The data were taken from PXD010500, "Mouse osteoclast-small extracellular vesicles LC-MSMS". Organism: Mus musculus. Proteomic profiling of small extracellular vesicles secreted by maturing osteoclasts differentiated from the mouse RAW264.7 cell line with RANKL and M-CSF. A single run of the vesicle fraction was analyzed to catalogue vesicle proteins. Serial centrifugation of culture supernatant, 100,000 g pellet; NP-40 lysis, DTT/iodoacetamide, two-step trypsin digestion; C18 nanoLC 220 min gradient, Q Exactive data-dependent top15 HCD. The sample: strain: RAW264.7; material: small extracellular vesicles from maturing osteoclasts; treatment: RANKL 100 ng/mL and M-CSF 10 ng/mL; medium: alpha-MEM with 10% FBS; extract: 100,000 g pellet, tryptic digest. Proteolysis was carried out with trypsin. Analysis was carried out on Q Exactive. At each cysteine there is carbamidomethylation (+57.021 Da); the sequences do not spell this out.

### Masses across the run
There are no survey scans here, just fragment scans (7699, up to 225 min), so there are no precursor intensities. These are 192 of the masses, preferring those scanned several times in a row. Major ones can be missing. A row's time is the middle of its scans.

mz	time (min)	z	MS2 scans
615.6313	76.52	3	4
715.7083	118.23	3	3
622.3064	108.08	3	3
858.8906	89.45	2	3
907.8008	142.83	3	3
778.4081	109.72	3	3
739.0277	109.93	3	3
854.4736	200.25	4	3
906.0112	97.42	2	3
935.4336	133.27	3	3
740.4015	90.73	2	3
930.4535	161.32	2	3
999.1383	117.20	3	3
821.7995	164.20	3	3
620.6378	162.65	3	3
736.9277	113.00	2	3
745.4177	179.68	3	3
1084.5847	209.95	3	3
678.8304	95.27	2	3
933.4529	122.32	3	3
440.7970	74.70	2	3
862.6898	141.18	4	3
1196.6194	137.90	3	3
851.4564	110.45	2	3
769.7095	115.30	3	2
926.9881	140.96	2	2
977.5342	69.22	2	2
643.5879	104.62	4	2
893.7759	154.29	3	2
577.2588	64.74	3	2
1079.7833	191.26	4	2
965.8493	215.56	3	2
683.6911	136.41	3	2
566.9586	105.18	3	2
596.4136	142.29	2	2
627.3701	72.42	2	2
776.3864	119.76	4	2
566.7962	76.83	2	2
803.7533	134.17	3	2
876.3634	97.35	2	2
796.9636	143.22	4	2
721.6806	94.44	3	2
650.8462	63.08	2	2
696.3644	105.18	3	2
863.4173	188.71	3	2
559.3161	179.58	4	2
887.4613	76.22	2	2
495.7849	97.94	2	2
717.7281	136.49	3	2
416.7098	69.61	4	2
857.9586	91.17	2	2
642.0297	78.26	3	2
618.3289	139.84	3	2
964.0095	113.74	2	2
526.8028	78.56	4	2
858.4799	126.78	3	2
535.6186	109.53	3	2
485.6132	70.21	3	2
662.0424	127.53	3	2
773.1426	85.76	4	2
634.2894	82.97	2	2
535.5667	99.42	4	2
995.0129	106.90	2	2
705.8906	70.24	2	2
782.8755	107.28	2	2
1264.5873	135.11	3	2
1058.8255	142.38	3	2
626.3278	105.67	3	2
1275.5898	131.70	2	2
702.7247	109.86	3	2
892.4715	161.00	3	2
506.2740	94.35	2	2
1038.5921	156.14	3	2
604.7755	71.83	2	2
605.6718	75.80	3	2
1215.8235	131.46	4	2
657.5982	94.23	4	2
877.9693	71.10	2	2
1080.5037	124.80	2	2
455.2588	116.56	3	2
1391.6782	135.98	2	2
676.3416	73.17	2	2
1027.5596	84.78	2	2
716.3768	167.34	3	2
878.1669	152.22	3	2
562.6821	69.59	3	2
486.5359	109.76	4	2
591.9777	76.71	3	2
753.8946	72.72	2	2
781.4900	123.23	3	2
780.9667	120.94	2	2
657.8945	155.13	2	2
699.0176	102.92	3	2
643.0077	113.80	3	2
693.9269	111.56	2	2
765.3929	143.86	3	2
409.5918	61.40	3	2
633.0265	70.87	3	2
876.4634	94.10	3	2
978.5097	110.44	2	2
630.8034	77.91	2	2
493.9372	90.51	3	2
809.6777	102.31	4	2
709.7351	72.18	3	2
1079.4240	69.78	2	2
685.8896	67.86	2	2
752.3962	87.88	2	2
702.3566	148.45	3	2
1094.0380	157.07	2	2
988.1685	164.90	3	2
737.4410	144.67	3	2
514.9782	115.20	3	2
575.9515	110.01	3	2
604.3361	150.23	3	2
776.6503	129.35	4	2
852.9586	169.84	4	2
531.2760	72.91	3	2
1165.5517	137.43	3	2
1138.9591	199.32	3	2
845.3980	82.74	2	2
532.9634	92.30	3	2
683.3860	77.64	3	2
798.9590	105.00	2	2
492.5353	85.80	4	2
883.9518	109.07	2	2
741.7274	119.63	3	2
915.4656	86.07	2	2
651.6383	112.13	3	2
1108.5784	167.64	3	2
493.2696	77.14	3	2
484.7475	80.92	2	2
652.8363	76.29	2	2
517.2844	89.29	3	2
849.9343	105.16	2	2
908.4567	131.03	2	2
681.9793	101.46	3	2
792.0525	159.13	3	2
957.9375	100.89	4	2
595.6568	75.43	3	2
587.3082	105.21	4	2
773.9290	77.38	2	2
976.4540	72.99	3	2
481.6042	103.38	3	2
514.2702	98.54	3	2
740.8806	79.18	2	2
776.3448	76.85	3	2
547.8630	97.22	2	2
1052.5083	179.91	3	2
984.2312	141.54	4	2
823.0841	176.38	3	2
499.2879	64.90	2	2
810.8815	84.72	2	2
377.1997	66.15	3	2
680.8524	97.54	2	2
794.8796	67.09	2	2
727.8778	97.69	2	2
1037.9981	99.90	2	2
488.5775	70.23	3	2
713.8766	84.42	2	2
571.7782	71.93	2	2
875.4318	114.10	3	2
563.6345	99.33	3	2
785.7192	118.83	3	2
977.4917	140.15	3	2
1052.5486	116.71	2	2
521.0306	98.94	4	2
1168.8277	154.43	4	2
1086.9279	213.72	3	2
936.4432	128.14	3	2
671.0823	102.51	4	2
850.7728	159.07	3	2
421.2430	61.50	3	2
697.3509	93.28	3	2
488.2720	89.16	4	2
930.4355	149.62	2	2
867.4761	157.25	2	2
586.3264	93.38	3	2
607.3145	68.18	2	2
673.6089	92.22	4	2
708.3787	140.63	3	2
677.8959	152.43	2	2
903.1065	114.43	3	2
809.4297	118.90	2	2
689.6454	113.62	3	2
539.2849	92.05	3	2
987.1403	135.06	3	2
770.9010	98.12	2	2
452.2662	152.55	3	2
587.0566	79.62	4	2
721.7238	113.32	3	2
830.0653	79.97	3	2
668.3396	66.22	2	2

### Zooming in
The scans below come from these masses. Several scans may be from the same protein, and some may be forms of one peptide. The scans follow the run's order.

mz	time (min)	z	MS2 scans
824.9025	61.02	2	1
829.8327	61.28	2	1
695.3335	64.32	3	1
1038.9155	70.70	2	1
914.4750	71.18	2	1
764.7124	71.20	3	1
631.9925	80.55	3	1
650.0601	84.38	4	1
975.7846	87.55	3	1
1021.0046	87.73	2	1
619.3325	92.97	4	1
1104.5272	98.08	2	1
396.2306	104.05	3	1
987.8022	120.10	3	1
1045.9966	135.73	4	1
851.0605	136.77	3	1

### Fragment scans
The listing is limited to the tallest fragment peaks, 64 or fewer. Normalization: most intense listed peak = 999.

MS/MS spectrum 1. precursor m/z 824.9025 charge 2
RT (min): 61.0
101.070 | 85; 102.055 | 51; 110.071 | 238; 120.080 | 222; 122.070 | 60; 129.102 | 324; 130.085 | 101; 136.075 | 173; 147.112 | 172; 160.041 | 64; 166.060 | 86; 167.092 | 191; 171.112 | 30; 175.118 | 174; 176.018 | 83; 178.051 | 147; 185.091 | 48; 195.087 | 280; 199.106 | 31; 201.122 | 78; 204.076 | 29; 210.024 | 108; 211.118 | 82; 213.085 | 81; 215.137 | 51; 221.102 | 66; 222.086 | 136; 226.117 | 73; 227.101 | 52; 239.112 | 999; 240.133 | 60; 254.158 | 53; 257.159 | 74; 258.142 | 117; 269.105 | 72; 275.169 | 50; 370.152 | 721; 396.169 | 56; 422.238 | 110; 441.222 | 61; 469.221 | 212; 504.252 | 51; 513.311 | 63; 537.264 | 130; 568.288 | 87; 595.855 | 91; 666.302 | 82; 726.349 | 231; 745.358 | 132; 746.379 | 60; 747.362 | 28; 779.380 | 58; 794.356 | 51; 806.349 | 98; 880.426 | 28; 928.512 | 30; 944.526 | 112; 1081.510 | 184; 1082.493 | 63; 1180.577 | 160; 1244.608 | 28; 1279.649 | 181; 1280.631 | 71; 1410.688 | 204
Explained peaks: 147.112 (y1), 275.169 (y2), 422.238 (y3), 537.264 (y4), 666.302 (y5), 1081.510 (y9), 1180.577 (y10), 1279.649 (y11), 1410.688 (y12), 239.112 (b2), 370.152 (b3), 469.221 (b4), 568.288 (b5), 129.102 (y1-18), 130.085 (y1-17), 257.159 (y2-18), 258.142 (y2-17), 221.102 (b2-18), 211.118 (a2), 441.222 (a4), 215.137 (int TL), 269.105 (int HM), 101.070 (imm(Q)), 102.055 (imm(E)), 110.071 (imm(H)), 120.080 (imm(F))
Peptide call: THMVVSNTLEDFQK
Confidence: 0.99
Protein: Bifunctional glutamate/proline--tRNA ligase (Eprs1, Q8CGC7)

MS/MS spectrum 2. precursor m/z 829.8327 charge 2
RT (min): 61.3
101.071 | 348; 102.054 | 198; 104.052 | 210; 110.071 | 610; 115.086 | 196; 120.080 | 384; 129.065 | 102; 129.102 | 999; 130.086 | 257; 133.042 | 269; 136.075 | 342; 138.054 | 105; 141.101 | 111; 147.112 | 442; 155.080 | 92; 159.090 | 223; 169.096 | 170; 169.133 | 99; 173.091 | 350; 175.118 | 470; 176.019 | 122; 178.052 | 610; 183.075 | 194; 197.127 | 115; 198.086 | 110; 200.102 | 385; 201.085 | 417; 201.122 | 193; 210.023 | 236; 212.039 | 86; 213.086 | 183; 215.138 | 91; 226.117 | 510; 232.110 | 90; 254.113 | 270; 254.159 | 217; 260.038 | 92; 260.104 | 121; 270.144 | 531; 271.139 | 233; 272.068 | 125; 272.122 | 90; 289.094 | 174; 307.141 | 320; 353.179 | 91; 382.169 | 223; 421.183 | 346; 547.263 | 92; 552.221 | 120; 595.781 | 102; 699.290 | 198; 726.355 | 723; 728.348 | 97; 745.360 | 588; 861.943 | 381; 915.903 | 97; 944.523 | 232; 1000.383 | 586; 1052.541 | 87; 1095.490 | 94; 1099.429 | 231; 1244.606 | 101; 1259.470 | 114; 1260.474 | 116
Explained peaks: 147.112 (y1), 307.141 (y2), 421.183 (y3), 552.221 (y4), 699.290 (y5), 1000.383 (y8), 1259.470 (y10), 201.085 (b2), 272.122 (b3), 129.102 (y1-18), 130.086 (y1-17), 183.075 (b2-18), 254.113 (b3-18), 382.169 (b4-18), 102.054 (a1), 173.091 (a2), 271.139 (int AAQ), 101.071 (imm(Q)), 104.052 (imm(M)), 120.080 (imm(F)), 133.042 (imm(C(cam))), 1260.474 (y10 isotope)
Peptide call: EAAQCVGDEFMNCK
Confidence: 0.99
Protein: Sorting nexin-8 (Snx8, Q8CFD4)

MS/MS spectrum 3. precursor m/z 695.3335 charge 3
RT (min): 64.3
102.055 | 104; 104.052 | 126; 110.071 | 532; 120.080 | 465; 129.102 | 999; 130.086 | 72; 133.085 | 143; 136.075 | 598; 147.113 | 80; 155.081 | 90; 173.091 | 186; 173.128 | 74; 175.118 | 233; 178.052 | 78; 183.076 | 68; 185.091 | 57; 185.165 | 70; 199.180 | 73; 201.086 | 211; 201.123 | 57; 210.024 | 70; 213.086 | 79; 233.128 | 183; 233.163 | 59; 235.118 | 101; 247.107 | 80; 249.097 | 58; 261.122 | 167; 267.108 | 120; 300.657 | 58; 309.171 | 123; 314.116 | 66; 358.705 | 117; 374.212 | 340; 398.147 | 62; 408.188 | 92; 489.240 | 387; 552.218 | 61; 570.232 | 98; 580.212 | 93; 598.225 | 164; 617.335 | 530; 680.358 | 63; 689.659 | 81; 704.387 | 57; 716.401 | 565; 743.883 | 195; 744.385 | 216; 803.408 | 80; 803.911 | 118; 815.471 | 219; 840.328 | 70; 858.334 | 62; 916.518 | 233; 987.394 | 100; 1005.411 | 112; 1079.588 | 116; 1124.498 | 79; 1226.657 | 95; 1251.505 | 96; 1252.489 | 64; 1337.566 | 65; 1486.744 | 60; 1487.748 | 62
Explained peaks: 175.118 (y1), 374.212 (y3), 489.240 (y4), 617.335 (y5), 309.171 (y5^2+), 716.401 (y6), 358.705 (y6^2+), 815.471 (y7), 916.518 (y8), 1079.588 (y9), 1226.657 (y10), 743.883 (y12^2+), 201.086 (b2), 598.225 (b5), 858.334 (b7), 1005.411 (b8), 300.657 (y5-17^2+), 803.408 (y13-18^2+), 183.076 (b2-18), 314.116 (b3-18), 580.212 (b5-18), 840.328 (b7-18), 987.394 (b8-18), 1251.505 (b10-18), 102.055 (a1), 173.091 (a2), 570.232 (a5), 689.659 (parent-17^3+), 173.128 (int TV-28), 201.123 (int TV), 233.128 (int PY-28), 235.118 (int HP), 249.097 (int EH-18), 261.122 (int PY), 267.108 (int EH), 398.147 (int MEH), 408.188 (int PYF), 104.052 (imm(M)), 110.071 (imm(H)), 120.080 (imm(F)), 136.075 (imm(Y)), 744.385 (y12^2+ isotope), 803.911 (y13-18^2+ isotope)
Peptide call: EAMEHPYFYTVVKDQAR
Confidence: 0.99
Protein: Casein kinase II subunit alpha (Csnk2a1, Q60737)

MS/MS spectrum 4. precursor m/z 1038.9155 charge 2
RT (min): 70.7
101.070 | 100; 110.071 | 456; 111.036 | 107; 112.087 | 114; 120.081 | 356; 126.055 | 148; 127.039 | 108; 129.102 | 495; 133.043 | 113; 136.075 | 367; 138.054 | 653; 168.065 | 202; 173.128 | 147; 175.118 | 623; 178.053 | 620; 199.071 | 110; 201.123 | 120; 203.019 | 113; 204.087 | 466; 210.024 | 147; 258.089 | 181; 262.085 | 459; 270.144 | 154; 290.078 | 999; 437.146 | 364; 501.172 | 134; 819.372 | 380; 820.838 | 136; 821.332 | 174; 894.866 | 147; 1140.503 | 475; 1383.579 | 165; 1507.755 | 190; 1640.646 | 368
Explained peaks: 175.118 (y1), 819.372 (y7), 1140.503 (y10), 1383.579 (y12), 820.838 (y14^2+), 290.078 (b2), 437.146 (b3), 133.043 (a1), 262.085 (a2), 258.089 (int PC), 501.172 (int PCQD), 101.070 (imm(Q)), 112.087 (imm(R-17)), 120.081 (imm(F)), 136.075 (imm(Y))
Peptide call: CEFPCQDGTYGLNCAER
Confidence: 0.90
Protein: Multiple epidermal growth factor-like domains protein 10 (Megf10, Q6DIB5)

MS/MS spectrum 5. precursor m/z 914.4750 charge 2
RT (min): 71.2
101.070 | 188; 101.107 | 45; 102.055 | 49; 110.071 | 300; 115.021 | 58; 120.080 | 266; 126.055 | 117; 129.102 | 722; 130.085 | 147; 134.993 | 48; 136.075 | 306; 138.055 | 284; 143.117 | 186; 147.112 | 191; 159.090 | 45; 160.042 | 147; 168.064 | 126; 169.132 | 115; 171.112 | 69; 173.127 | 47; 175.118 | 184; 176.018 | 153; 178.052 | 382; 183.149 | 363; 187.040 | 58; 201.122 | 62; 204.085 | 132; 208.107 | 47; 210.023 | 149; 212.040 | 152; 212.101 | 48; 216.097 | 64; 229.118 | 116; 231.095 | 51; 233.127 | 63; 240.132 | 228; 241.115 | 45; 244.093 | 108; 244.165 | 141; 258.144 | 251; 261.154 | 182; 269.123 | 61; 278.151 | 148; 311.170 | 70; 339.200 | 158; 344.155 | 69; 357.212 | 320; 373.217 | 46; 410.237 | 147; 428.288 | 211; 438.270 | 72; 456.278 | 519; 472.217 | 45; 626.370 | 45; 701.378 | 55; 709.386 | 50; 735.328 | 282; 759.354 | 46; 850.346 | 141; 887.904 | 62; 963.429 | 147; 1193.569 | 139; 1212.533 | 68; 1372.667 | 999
Explained peaks: 147.112 (y1), 278.151 (y2), 735.328 (y6), 1372.667 (y12), 258.144 (b2), 357.212 (b3), 456.278 (b4), 129.102 (y1-18), 130.085 (y1-17), 240.132 (b2-18), 241.115 (b2-17), 339.200 (b3-18), 438.270 (b4-18), 101.107 (a1), 311.170 (int PVN), 410.237 (int VPVN), 101.070 (imm(Q)), 102.055 (imm(E))
Peptide call: KEVVPVNVLDAQEEMK
Confidence: 0.90
Protein: Bifunctional glutamate/proline--tRNA ligase (Eprs1, Q8CGC7)

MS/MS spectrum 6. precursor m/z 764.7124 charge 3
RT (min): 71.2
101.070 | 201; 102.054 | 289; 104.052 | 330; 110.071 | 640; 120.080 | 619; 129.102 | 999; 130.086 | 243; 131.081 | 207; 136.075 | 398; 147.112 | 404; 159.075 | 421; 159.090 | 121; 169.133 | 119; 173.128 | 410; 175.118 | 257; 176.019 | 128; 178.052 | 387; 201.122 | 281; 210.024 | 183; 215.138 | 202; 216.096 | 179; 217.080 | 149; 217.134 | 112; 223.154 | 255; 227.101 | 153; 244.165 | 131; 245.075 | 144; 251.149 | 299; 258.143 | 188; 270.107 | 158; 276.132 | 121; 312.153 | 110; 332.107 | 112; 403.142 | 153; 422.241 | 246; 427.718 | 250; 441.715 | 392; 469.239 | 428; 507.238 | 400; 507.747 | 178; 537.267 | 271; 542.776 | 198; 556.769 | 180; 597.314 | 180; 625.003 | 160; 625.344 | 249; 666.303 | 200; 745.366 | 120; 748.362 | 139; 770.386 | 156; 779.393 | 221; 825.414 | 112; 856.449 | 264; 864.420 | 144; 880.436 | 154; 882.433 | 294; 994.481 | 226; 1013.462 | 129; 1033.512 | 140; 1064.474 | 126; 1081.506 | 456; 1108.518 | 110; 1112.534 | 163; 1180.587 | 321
Against scan 1, the neutral mass is about 643.32 Da heavier. Shared peaks include that scan's y1, y3, y4, y5, y9 and y10. Shifted by that mass: that scan's b2 to 882.433 (b8 here), b3 to 1013.462 (b9 here), b4 to 1112.534 (b10 here).
Explained peaks: 147.112 (y1), 422.241 (y3), 537.267 (y4), 666.303 (y5), 779.393 (y6), 880.436 (y7), 994.481 (y8), 1081.506 (y9), 1180.587 (y10), 159.075 (b2), 403.142 (b4), 745.366 (b7), 882.433 (b8), 441.715 (b8^2+), 1013.462 (b9), 507.238 (b9^2+), 1112.534 (b10), 556.769 (b10^2+), 129.102 (y1-18), 130.086 (y1-17), 258.143 (y2-17), 1064.474 (y9-17), 270.107 (b3-18), 864.420 (b8-18), 748.362 (b14-18^2+), 131.081 (a2), 215.138 (int TL), 216.096 (int NT), 217.080 (int SE), 245.075 (int ED), 276.132 (int FQ), 332.107 (int SED), 101.070 (imm(Q)), 102.054 (imm(E)), 104.052 (imm(M)), 110.071 (imm(H)), 120.080 (imm(F))
Peptide call: ASEDLKTHMVVSNTLEDFQK
Confidence: 0.99
Protein: Bifunctional glutamate/proline--tRNA ligase (Eprs1, Q8CGC7)

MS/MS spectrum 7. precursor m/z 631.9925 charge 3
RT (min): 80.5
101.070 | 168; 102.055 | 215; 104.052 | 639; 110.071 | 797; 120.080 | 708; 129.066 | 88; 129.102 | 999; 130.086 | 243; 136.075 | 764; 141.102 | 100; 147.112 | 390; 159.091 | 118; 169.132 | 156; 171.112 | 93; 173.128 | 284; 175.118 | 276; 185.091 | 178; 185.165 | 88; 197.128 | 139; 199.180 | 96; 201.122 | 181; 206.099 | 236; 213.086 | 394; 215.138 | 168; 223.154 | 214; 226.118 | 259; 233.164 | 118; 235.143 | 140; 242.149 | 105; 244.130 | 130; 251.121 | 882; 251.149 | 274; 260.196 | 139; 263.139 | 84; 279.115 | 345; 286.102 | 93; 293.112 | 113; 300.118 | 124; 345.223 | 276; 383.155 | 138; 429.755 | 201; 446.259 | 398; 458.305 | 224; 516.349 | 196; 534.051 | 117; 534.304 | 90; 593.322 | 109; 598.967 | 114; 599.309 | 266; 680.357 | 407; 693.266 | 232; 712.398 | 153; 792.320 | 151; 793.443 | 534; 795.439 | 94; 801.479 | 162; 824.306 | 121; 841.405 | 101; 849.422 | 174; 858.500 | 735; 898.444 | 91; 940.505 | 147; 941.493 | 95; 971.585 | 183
Explained peaks: 147.112 (y1), 260.196 (y2), 516.349 (y4), 801.479 (y7), 858.500 (y8), 429.755 (y8^2+), 971.585 (y9), 849.422 (y15^2+), 598.967 (y16^3+), 197.128 (b2), 129.102 (y1-18), 130.086 (y1-17), 169.132 (a2), 300.118 (int PDS), 693.266 (int PDSTYE), 101.070 (imm(Q)), 102.055 (imm(E)), 104.052 (imm(M)), 136.075 (imm(Y))
Peptide call: VPDSTYEMIGGLDKQIK
Confidence: 0.90
Protein: 26S proteasome regulatory subunit 8 (Psmc5, P62196)

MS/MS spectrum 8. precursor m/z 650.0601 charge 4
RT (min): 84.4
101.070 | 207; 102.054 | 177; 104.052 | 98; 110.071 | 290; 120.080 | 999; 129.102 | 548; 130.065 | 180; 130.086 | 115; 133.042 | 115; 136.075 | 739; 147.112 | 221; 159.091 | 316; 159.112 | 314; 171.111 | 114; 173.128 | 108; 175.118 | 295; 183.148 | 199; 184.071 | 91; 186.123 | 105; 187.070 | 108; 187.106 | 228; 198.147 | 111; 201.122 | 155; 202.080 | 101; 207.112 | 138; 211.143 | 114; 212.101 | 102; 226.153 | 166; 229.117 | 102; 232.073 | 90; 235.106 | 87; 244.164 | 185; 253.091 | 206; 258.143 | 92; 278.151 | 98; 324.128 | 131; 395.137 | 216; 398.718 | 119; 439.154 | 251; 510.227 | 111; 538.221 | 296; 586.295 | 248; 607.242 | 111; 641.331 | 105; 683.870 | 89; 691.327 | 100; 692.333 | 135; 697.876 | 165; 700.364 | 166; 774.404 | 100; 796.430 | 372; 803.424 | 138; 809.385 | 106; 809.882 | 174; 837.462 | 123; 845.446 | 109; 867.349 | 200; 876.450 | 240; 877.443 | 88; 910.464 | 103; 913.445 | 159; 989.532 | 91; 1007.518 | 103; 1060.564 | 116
Explained peaks: 147.112 (y1), 278.151 (y2), 691.327 (y6), 876.450 (y8), 989.532 (y9), 1060.564 (y10), 692.333 (y12^2+), 809.385 (y14^2+), 253.091 (b2), 324.128 (b3), 439.154 (b4), 538.221 (b5), 867.349 (b8), 129.102 (y1-18), 130.086 (y1-17), 607.242 (b6-18), 510.227 (a5), 395.137 (int YAC), 101.070 (imm(Q)), 104.052 (imm(M)), 110.071 (imm(H)), 133.042 (imm(C(cam))), 136.075 (imm(Y)), 809.882 (y14^2+ isotope)
Peptide call: DHADVSNQLYACYAIGKDVQAMK
Confidence: 0.99
Protein: V-type proton ATPase subunit B, brain isoform (Atp6v1b2, P62814)

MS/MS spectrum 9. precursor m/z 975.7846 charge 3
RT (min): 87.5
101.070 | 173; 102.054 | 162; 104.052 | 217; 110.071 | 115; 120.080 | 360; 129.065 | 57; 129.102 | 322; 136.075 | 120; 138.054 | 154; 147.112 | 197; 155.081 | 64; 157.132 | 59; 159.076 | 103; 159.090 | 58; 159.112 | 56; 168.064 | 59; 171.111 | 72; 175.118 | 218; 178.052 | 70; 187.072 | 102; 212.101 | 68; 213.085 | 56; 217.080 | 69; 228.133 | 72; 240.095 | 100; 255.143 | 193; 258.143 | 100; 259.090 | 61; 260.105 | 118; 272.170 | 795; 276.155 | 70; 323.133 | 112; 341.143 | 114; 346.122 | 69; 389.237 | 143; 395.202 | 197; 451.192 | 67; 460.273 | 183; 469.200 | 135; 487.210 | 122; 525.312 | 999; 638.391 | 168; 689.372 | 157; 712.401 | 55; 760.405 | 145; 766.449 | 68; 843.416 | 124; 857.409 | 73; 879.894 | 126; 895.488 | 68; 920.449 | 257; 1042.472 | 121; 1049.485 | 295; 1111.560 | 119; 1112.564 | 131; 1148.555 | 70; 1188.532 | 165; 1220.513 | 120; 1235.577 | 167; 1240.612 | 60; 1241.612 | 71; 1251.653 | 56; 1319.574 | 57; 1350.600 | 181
Explained peaks: 147.112 (y1), 276.155 (y2), 389.237 (y3), 460.273 (y4), 689.372 (y6), 760.405 (y7), 920.449 (y8), 1049.485 (y9), 1148.555 (y10), 1235.577 (y11), 1350.600 (y12), 171.111 (b2), 712.401 (b7), 1188.532 (b11), 1319.574 (b12), 129.102 (y1-18), 258.143 (y2-18), 1042.472 (b10-17), 346.122 (int SEE), 101.070 (imm(Q)), 102.054 (imm(E)), 104.052 (imm(M))
Peptide call: AVIKNADMSEEMQQDSVECATQALEK
Confidence: 0.99
Protein: Dynein light chain 1, cytoplasmic (Dynll1, P63168)

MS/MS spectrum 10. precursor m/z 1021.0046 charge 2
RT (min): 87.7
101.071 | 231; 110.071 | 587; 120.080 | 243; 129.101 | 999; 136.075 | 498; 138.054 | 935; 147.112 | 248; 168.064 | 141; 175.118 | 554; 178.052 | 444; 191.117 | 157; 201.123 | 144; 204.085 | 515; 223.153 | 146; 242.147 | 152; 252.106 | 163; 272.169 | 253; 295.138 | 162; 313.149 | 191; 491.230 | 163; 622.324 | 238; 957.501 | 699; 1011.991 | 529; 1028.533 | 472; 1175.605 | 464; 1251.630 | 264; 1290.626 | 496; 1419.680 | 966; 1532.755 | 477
Explained peaks: 175.118 (y1), 957.501 (y8), 1028.533 (y9), 1175.605 (y10), 1290.626 (y11), 1419.680 (y12), 1532.755 (y13), 622.324 (b5), 491.230 (b4-18), 1011.991 (parent-18^2+), 201.123 (int VT), 252.106 (int NH), 110.071 (imm(H)), 120.080 (imm(F))
Peptide call: EKNHIEDFAPEVAWVTR
Confidence: 0.90
Protein: Bifunctional glutamate/proline--tRNA ligase (Eprs1, Q8CGC7)

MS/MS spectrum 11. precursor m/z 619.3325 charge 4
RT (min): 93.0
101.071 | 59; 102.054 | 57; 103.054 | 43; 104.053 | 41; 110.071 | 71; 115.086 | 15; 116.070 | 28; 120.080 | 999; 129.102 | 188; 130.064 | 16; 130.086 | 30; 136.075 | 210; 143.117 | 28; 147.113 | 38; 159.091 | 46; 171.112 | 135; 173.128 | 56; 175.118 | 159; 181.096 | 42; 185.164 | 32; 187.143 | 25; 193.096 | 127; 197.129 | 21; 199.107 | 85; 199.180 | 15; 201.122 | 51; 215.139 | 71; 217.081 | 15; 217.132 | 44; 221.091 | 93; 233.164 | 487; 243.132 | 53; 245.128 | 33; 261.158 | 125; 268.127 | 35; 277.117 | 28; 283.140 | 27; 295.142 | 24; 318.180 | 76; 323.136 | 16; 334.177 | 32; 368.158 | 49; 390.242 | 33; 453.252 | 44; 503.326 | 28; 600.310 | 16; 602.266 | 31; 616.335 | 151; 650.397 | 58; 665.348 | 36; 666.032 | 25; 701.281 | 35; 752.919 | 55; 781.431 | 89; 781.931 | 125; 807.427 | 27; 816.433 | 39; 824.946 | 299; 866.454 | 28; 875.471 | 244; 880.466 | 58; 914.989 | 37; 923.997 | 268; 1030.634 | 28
Explained peaks: 175.118 (y1), 390.242 (y3), 503.326 (y4), 650.397 (y5), 1030.634 (y9), 752.919 (y13^2+), 781.431 (y14^2+), 824.946 (y15^2+), 875.471 (y16^2+), 923.997 (y17^2+), 616.335 (y17^3+), 261.158 (b2), 318.180 (b3), 816.433 (y15-17^2+), 914.989 (y17-18^2+), 233.164 (a2), 143.117 (int IG-28), 171.112 (int IG), 173.128 (int IS-28), 181.096 (int PT-18), 193.096 (int GY-28), 199.107 (int PT), 201.122 (int IS), 217.132 (int FP-28), 221.091 (int GY), 245.128 (int FP), 334.177 (int IGY), 368.158 (int GYF), 120.080 (imm(F)), 136.075 (imm(Y)), 781.931 (y14^2+ isotope)
Peptide call: FIGYFPTSGGCTRPGIIFISKR
Confidence: 0.99
Protein: C-C motif chemokine 9 (Ccl9, P51670)

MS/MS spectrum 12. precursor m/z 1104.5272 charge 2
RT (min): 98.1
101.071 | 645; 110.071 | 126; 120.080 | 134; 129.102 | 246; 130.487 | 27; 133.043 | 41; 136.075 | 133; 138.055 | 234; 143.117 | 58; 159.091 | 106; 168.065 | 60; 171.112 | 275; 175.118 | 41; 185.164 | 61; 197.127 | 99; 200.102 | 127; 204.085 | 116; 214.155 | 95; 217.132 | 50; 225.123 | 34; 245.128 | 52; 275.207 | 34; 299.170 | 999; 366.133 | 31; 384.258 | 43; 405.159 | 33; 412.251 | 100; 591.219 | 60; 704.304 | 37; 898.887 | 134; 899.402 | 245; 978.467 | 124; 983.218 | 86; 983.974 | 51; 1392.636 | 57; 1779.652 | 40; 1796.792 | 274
Explained peaks: 275.207 (y2), 978.467 (y7), 1392.636 (y11), 1796.792 (y14), 898.887 (y14^2+), 171.112 (b2), 299.170 (b3), 412.251 (b4), 129.102 (y1-18), 143.117 (a2), 384.258 (a4), 200.102 (int AQ), 217.132 (int PF-28), 245.128 (int PF), 405.159 (int PFC), 591.219 (int PFCGE), 704.304 (int PFCGEI), 101.071 (imm(Q)), 120.080 (imm(F)), 133.043 (imm(C(cam))), 159.091 (imm(W))
Peptide call: VAQIPFCGEIDCEDWIKK
Confidence: 0.90
Protein: Bifunctional glutamate/proline--tRNA ligase (Eprs1, Q8CGC7)

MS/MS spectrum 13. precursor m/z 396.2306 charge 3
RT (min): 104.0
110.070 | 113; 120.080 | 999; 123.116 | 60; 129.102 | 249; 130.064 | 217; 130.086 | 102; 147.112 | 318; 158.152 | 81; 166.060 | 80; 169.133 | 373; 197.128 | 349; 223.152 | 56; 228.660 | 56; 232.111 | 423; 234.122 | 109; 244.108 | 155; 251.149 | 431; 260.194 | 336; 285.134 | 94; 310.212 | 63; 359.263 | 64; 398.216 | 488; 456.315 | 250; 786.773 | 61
Explained peaks: 147.112 (y1), 260.194 (y2), 359.263 (y3), 456.315 (y4), 228.660 (y4^2+), 251.149 (b2), 398.216 (b3), 129.102 (y1-18), 130.086 (y1-17), 223.152 (a2), 169.133 (int PV-28), 197.128 (int PV), 285.134 (int HF), 310.212 (int PVL), 110.070 (imm(H)), 120.080 (imm(F))
Peptide call: IHFWFPVLK
Confidence: 0.99
Protein: Dendritic cell-specific transmembrane protein (Dcstamp, Q7TNJ0)

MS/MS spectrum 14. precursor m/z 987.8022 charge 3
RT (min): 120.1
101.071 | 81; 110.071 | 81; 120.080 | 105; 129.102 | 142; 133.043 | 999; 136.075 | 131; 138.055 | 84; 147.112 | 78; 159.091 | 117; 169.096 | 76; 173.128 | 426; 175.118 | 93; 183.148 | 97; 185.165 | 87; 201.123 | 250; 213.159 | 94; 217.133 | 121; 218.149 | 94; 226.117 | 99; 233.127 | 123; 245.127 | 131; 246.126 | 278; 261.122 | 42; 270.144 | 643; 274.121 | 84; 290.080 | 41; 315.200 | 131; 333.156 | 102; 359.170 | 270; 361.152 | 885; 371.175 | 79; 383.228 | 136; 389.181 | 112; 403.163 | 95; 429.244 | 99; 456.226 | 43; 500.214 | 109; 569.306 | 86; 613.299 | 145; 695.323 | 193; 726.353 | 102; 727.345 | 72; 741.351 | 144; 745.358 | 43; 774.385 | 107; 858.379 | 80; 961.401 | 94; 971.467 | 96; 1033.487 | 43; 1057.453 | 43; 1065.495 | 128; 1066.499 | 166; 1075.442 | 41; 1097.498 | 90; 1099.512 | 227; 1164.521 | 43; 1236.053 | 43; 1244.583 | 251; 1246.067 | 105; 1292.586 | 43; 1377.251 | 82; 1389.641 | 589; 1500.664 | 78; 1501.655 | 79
Explained peaks: 147.112 (y1), 218.149 (y2), 315.200 (y3), 429.244 (y4), 774.385 (y7), 1033.487 (y9), 1164.521 (y10), 1292.586 (y12), 1389.641 (y13), 695.323 (y13^2+), 1065.495 (y19^2+), 1244.583 (y22^2+), 201.123 (b2), 361.152 (b3), 129.102 (y1-18), 1500.664 (y14-17), 456.226 (b4-18), 173.128 (a2), 333.156 (a3), 226.117 (int PGA), 359.170 (int PFN), 371.175 (int CIP), 403.163 (int LCE), 500.214 (int PLCE), 569.306 (int PFNPL), 613.299 (int PLCEL), 101.071 (imm(Q)), 120.080 (imm(F)), 133.043 (imm(C(cam))), 1501.655 (y14-17 isotope)
Peptide call: SLCIPFNPLCELQPGAMCVCGKNPAK
Confidence: 0.99
Protein: Bifunctional glutamate/proline--tRNA ligase (Eprs1, Q8CGC7)

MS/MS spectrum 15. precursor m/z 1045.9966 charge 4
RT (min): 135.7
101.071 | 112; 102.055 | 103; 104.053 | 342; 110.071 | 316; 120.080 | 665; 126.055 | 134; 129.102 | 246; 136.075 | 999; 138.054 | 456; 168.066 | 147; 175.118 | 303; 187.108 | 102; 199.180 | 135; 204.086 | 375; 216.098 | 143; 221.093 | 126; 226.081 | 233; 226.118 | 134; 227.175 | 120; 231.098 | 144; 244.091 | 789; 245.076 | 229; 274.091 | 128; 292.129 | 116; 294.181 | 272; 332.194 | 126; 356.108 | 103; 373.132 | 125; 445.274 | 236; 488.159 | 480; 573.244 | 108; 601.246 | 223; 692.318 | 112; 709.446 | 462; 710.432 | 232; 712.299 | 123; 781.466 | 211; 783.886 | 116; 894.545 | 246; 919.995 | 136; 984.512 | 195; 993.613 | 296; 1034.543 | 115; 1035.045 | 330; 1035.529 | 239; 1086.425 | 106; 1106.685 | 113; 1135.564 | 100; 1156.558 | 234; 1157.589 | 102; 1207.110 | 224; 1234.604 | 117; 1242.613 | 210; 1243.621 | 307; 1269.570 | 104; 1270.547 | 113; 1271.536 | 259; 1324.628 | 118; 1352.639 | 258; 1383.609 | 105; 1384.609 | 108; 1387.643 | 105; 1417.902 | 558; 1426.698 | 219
Explained peaks: 332.194 (y3), 445.274 (y4), 710.432 (y6), 781.466 (y7), 894.545 (y8), 993.613 (y9), 1106.685 (y10), 1417.902 (y13), 709.446 (y13^2+), 1034.543 (y18^2+), 1156.558 (y20^2+), 1207.110 (y21^2+), 1242.613 (y22^2+), 1352.639 (y24^2+), 244.091 (b2), 373.132 (b3), 488.159 (b4), 601.246 (b5), 1086.425 (b11), 129.102 (y1-18), 226.081 (b2-18), 356.108 (b3-17), 216.098 (a2), 573.244 (a5), 221.093 (int GY), 231.098 (int ET), 245.076 (int ED), 292.129 (int GYA), 101.071 (imm(Q)), 102.055 (imm(E)), 104.053 (imm(M)), 110.071 (imm(H)), 120.080 (imm(F)), 136.075 (imm(Y))
Peptide call: NEEDIGAGDQGLMFGYATDETEECMPLTIVLAHKLNAK
Confidence: 0.90
Protein: S-adenosylmethionine synthase isoform type-2 (Mat2a, Q3THS6)

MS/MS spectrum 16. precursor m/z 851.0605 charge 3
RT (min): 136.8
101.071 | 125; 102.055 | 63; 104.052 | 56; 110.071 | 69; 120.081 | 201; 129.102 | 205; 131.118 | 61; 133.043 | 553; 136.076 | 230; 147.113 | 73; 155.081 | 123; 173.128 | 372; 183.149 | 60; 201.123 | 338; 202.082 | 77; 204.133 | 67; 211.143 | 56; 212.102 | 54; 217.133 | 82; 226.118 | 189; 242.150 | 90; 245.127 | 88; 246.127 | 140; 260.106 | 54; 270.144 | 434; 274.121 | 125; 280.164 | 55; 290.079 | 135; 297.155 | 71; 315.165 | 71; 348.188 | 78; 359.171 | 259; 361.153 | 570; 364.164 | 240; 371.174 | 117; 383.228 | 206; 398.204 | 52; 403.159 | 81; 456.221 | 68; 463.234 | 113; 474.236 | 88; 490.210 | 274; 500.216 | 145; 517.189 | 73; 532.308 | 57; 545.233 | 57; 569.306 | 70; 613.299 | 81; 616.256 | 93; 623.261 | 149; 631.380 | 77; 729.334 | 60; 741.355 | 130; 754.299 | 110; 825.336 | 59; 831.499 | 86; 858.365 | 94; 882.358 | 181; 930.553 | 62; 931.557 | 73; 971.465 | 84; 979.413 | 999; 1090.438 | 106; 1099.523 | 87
Against scan 14, the neutral mass is about 410.23 Da lighter. Recurring here: that scan's b2, b3 and y1. Moved by the same mass: that scan's y7 to 364.164 (y3 here), y9 to 623.261 (y5 here), y10 to 754.299 (y6 here), y12 to 882.358 (y8 here), y13 to 979.413 (y9 here).
Explained peaks: 147.113 (y1), 204.133 (y2), 364.164 (y3), 463.234 (y4), 623.261 (y5), 754.299 (y6), 825.336 (y7), 882.358 (y8), 979.413 (y9), 490.210 (y9^2+), 201.123 (b2), 361.153 (b3), 474.236 (b4), 129.102 (y1-18), 1090.438 (y10-17), 456.221 (b4-18), 173.128 (a2), 155.081 (int PG), 183.149 (int IP-28), 211.143 (int IP), 212.102 (int NP), 217.133 (int PF-28), 226.118 (int QP), 242.150 (int LQ), 245.127 (int PF), 246.127 (int LC-28), 260.106 (int CV), 274.121 (int LC), 290.079 (int CE), 359.171 (int PFN), 371.174 (int CIP), 500.216 (int PLCE), 517.189 (int PGAMC), 569.306 (int PFNPL), 613.299 (int PLCEL), 616.256 (int PGAMCV), 729.334 (int PFNPLC), 741.355 (int PLCELQ), 101.071 (imm(Q)), 102.055 (imm(E)), 104.052 (imm(M)), 120.081 (imm(F)), 133.043 (imm(C(cam)))
Peptide call: SLCIPFNPLCELQPGAMCVCGK
Confidence: 0.99
Protein: Bifunctional glutamate/proline--tRNA ligase (Eprs1, Q8CGC7)

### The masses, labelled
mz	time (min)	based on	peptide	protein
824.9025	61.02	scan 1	THMVVSNTLEDFQK	Eprs1
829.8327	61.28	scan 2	EAAQCVGDEFMNCK	Snx8
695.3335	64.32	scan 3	EAMEHPYFYTVVKDQAR	Csnk2a1
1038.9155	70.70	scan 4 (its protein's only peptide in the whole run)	CEFPCQDGTYGLNCAER	Megf10 (rests on one peptide)
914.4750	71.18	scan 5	KEVVPVNVLDAQEEMK	Eprs1
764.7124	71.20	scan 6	ASEDLKTHMVVSNTLEDFQK	Eprs1
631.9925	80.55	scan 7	VPDSTYEMIGGLDKQIK	Psmc5
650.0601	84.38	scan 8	DHADVSNQLYACYAIGKDVQAMK	Atp6v1b2
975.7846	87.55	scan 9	AVIKNADMSEEMQQDSVECATQALEK	Dynll1
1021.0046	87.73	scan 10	EKNHIEDFAPEVAWVTR	Eprs1
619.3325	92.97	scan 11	FIGYFPTSGGCTRPGIIFISKR	Ccl9
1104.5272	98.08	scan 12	VAQIPFCGEIDCEDWIKK	Eprs1
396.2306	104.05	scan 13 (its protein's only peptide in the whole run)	IHFWFPVLK	Dcstamp (rests on one peptide)
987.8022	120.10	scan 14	SLCIPFNPLCELQPGAMCVCGKNPAK	Eprs1
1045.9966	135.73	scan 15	NEEDIGAGDQGLMFGYATDETEECMPLTIVLAHKLNAK	Mat2a
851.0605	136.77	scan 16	SLCIPFNPLCELQPGAMCVCGK	Eprs1

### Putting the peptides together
- Scans 1, 5, 6, 10, 12, 14 and 16: 7 peptides of Bifunctional glutamate/proline--tRNA ligase (Eprs1, Q8CGC7). These scans cover residues 513-528, 1090-1106, 1416-1435, 1442-1459 and 1478-1503 of its 1512 residues.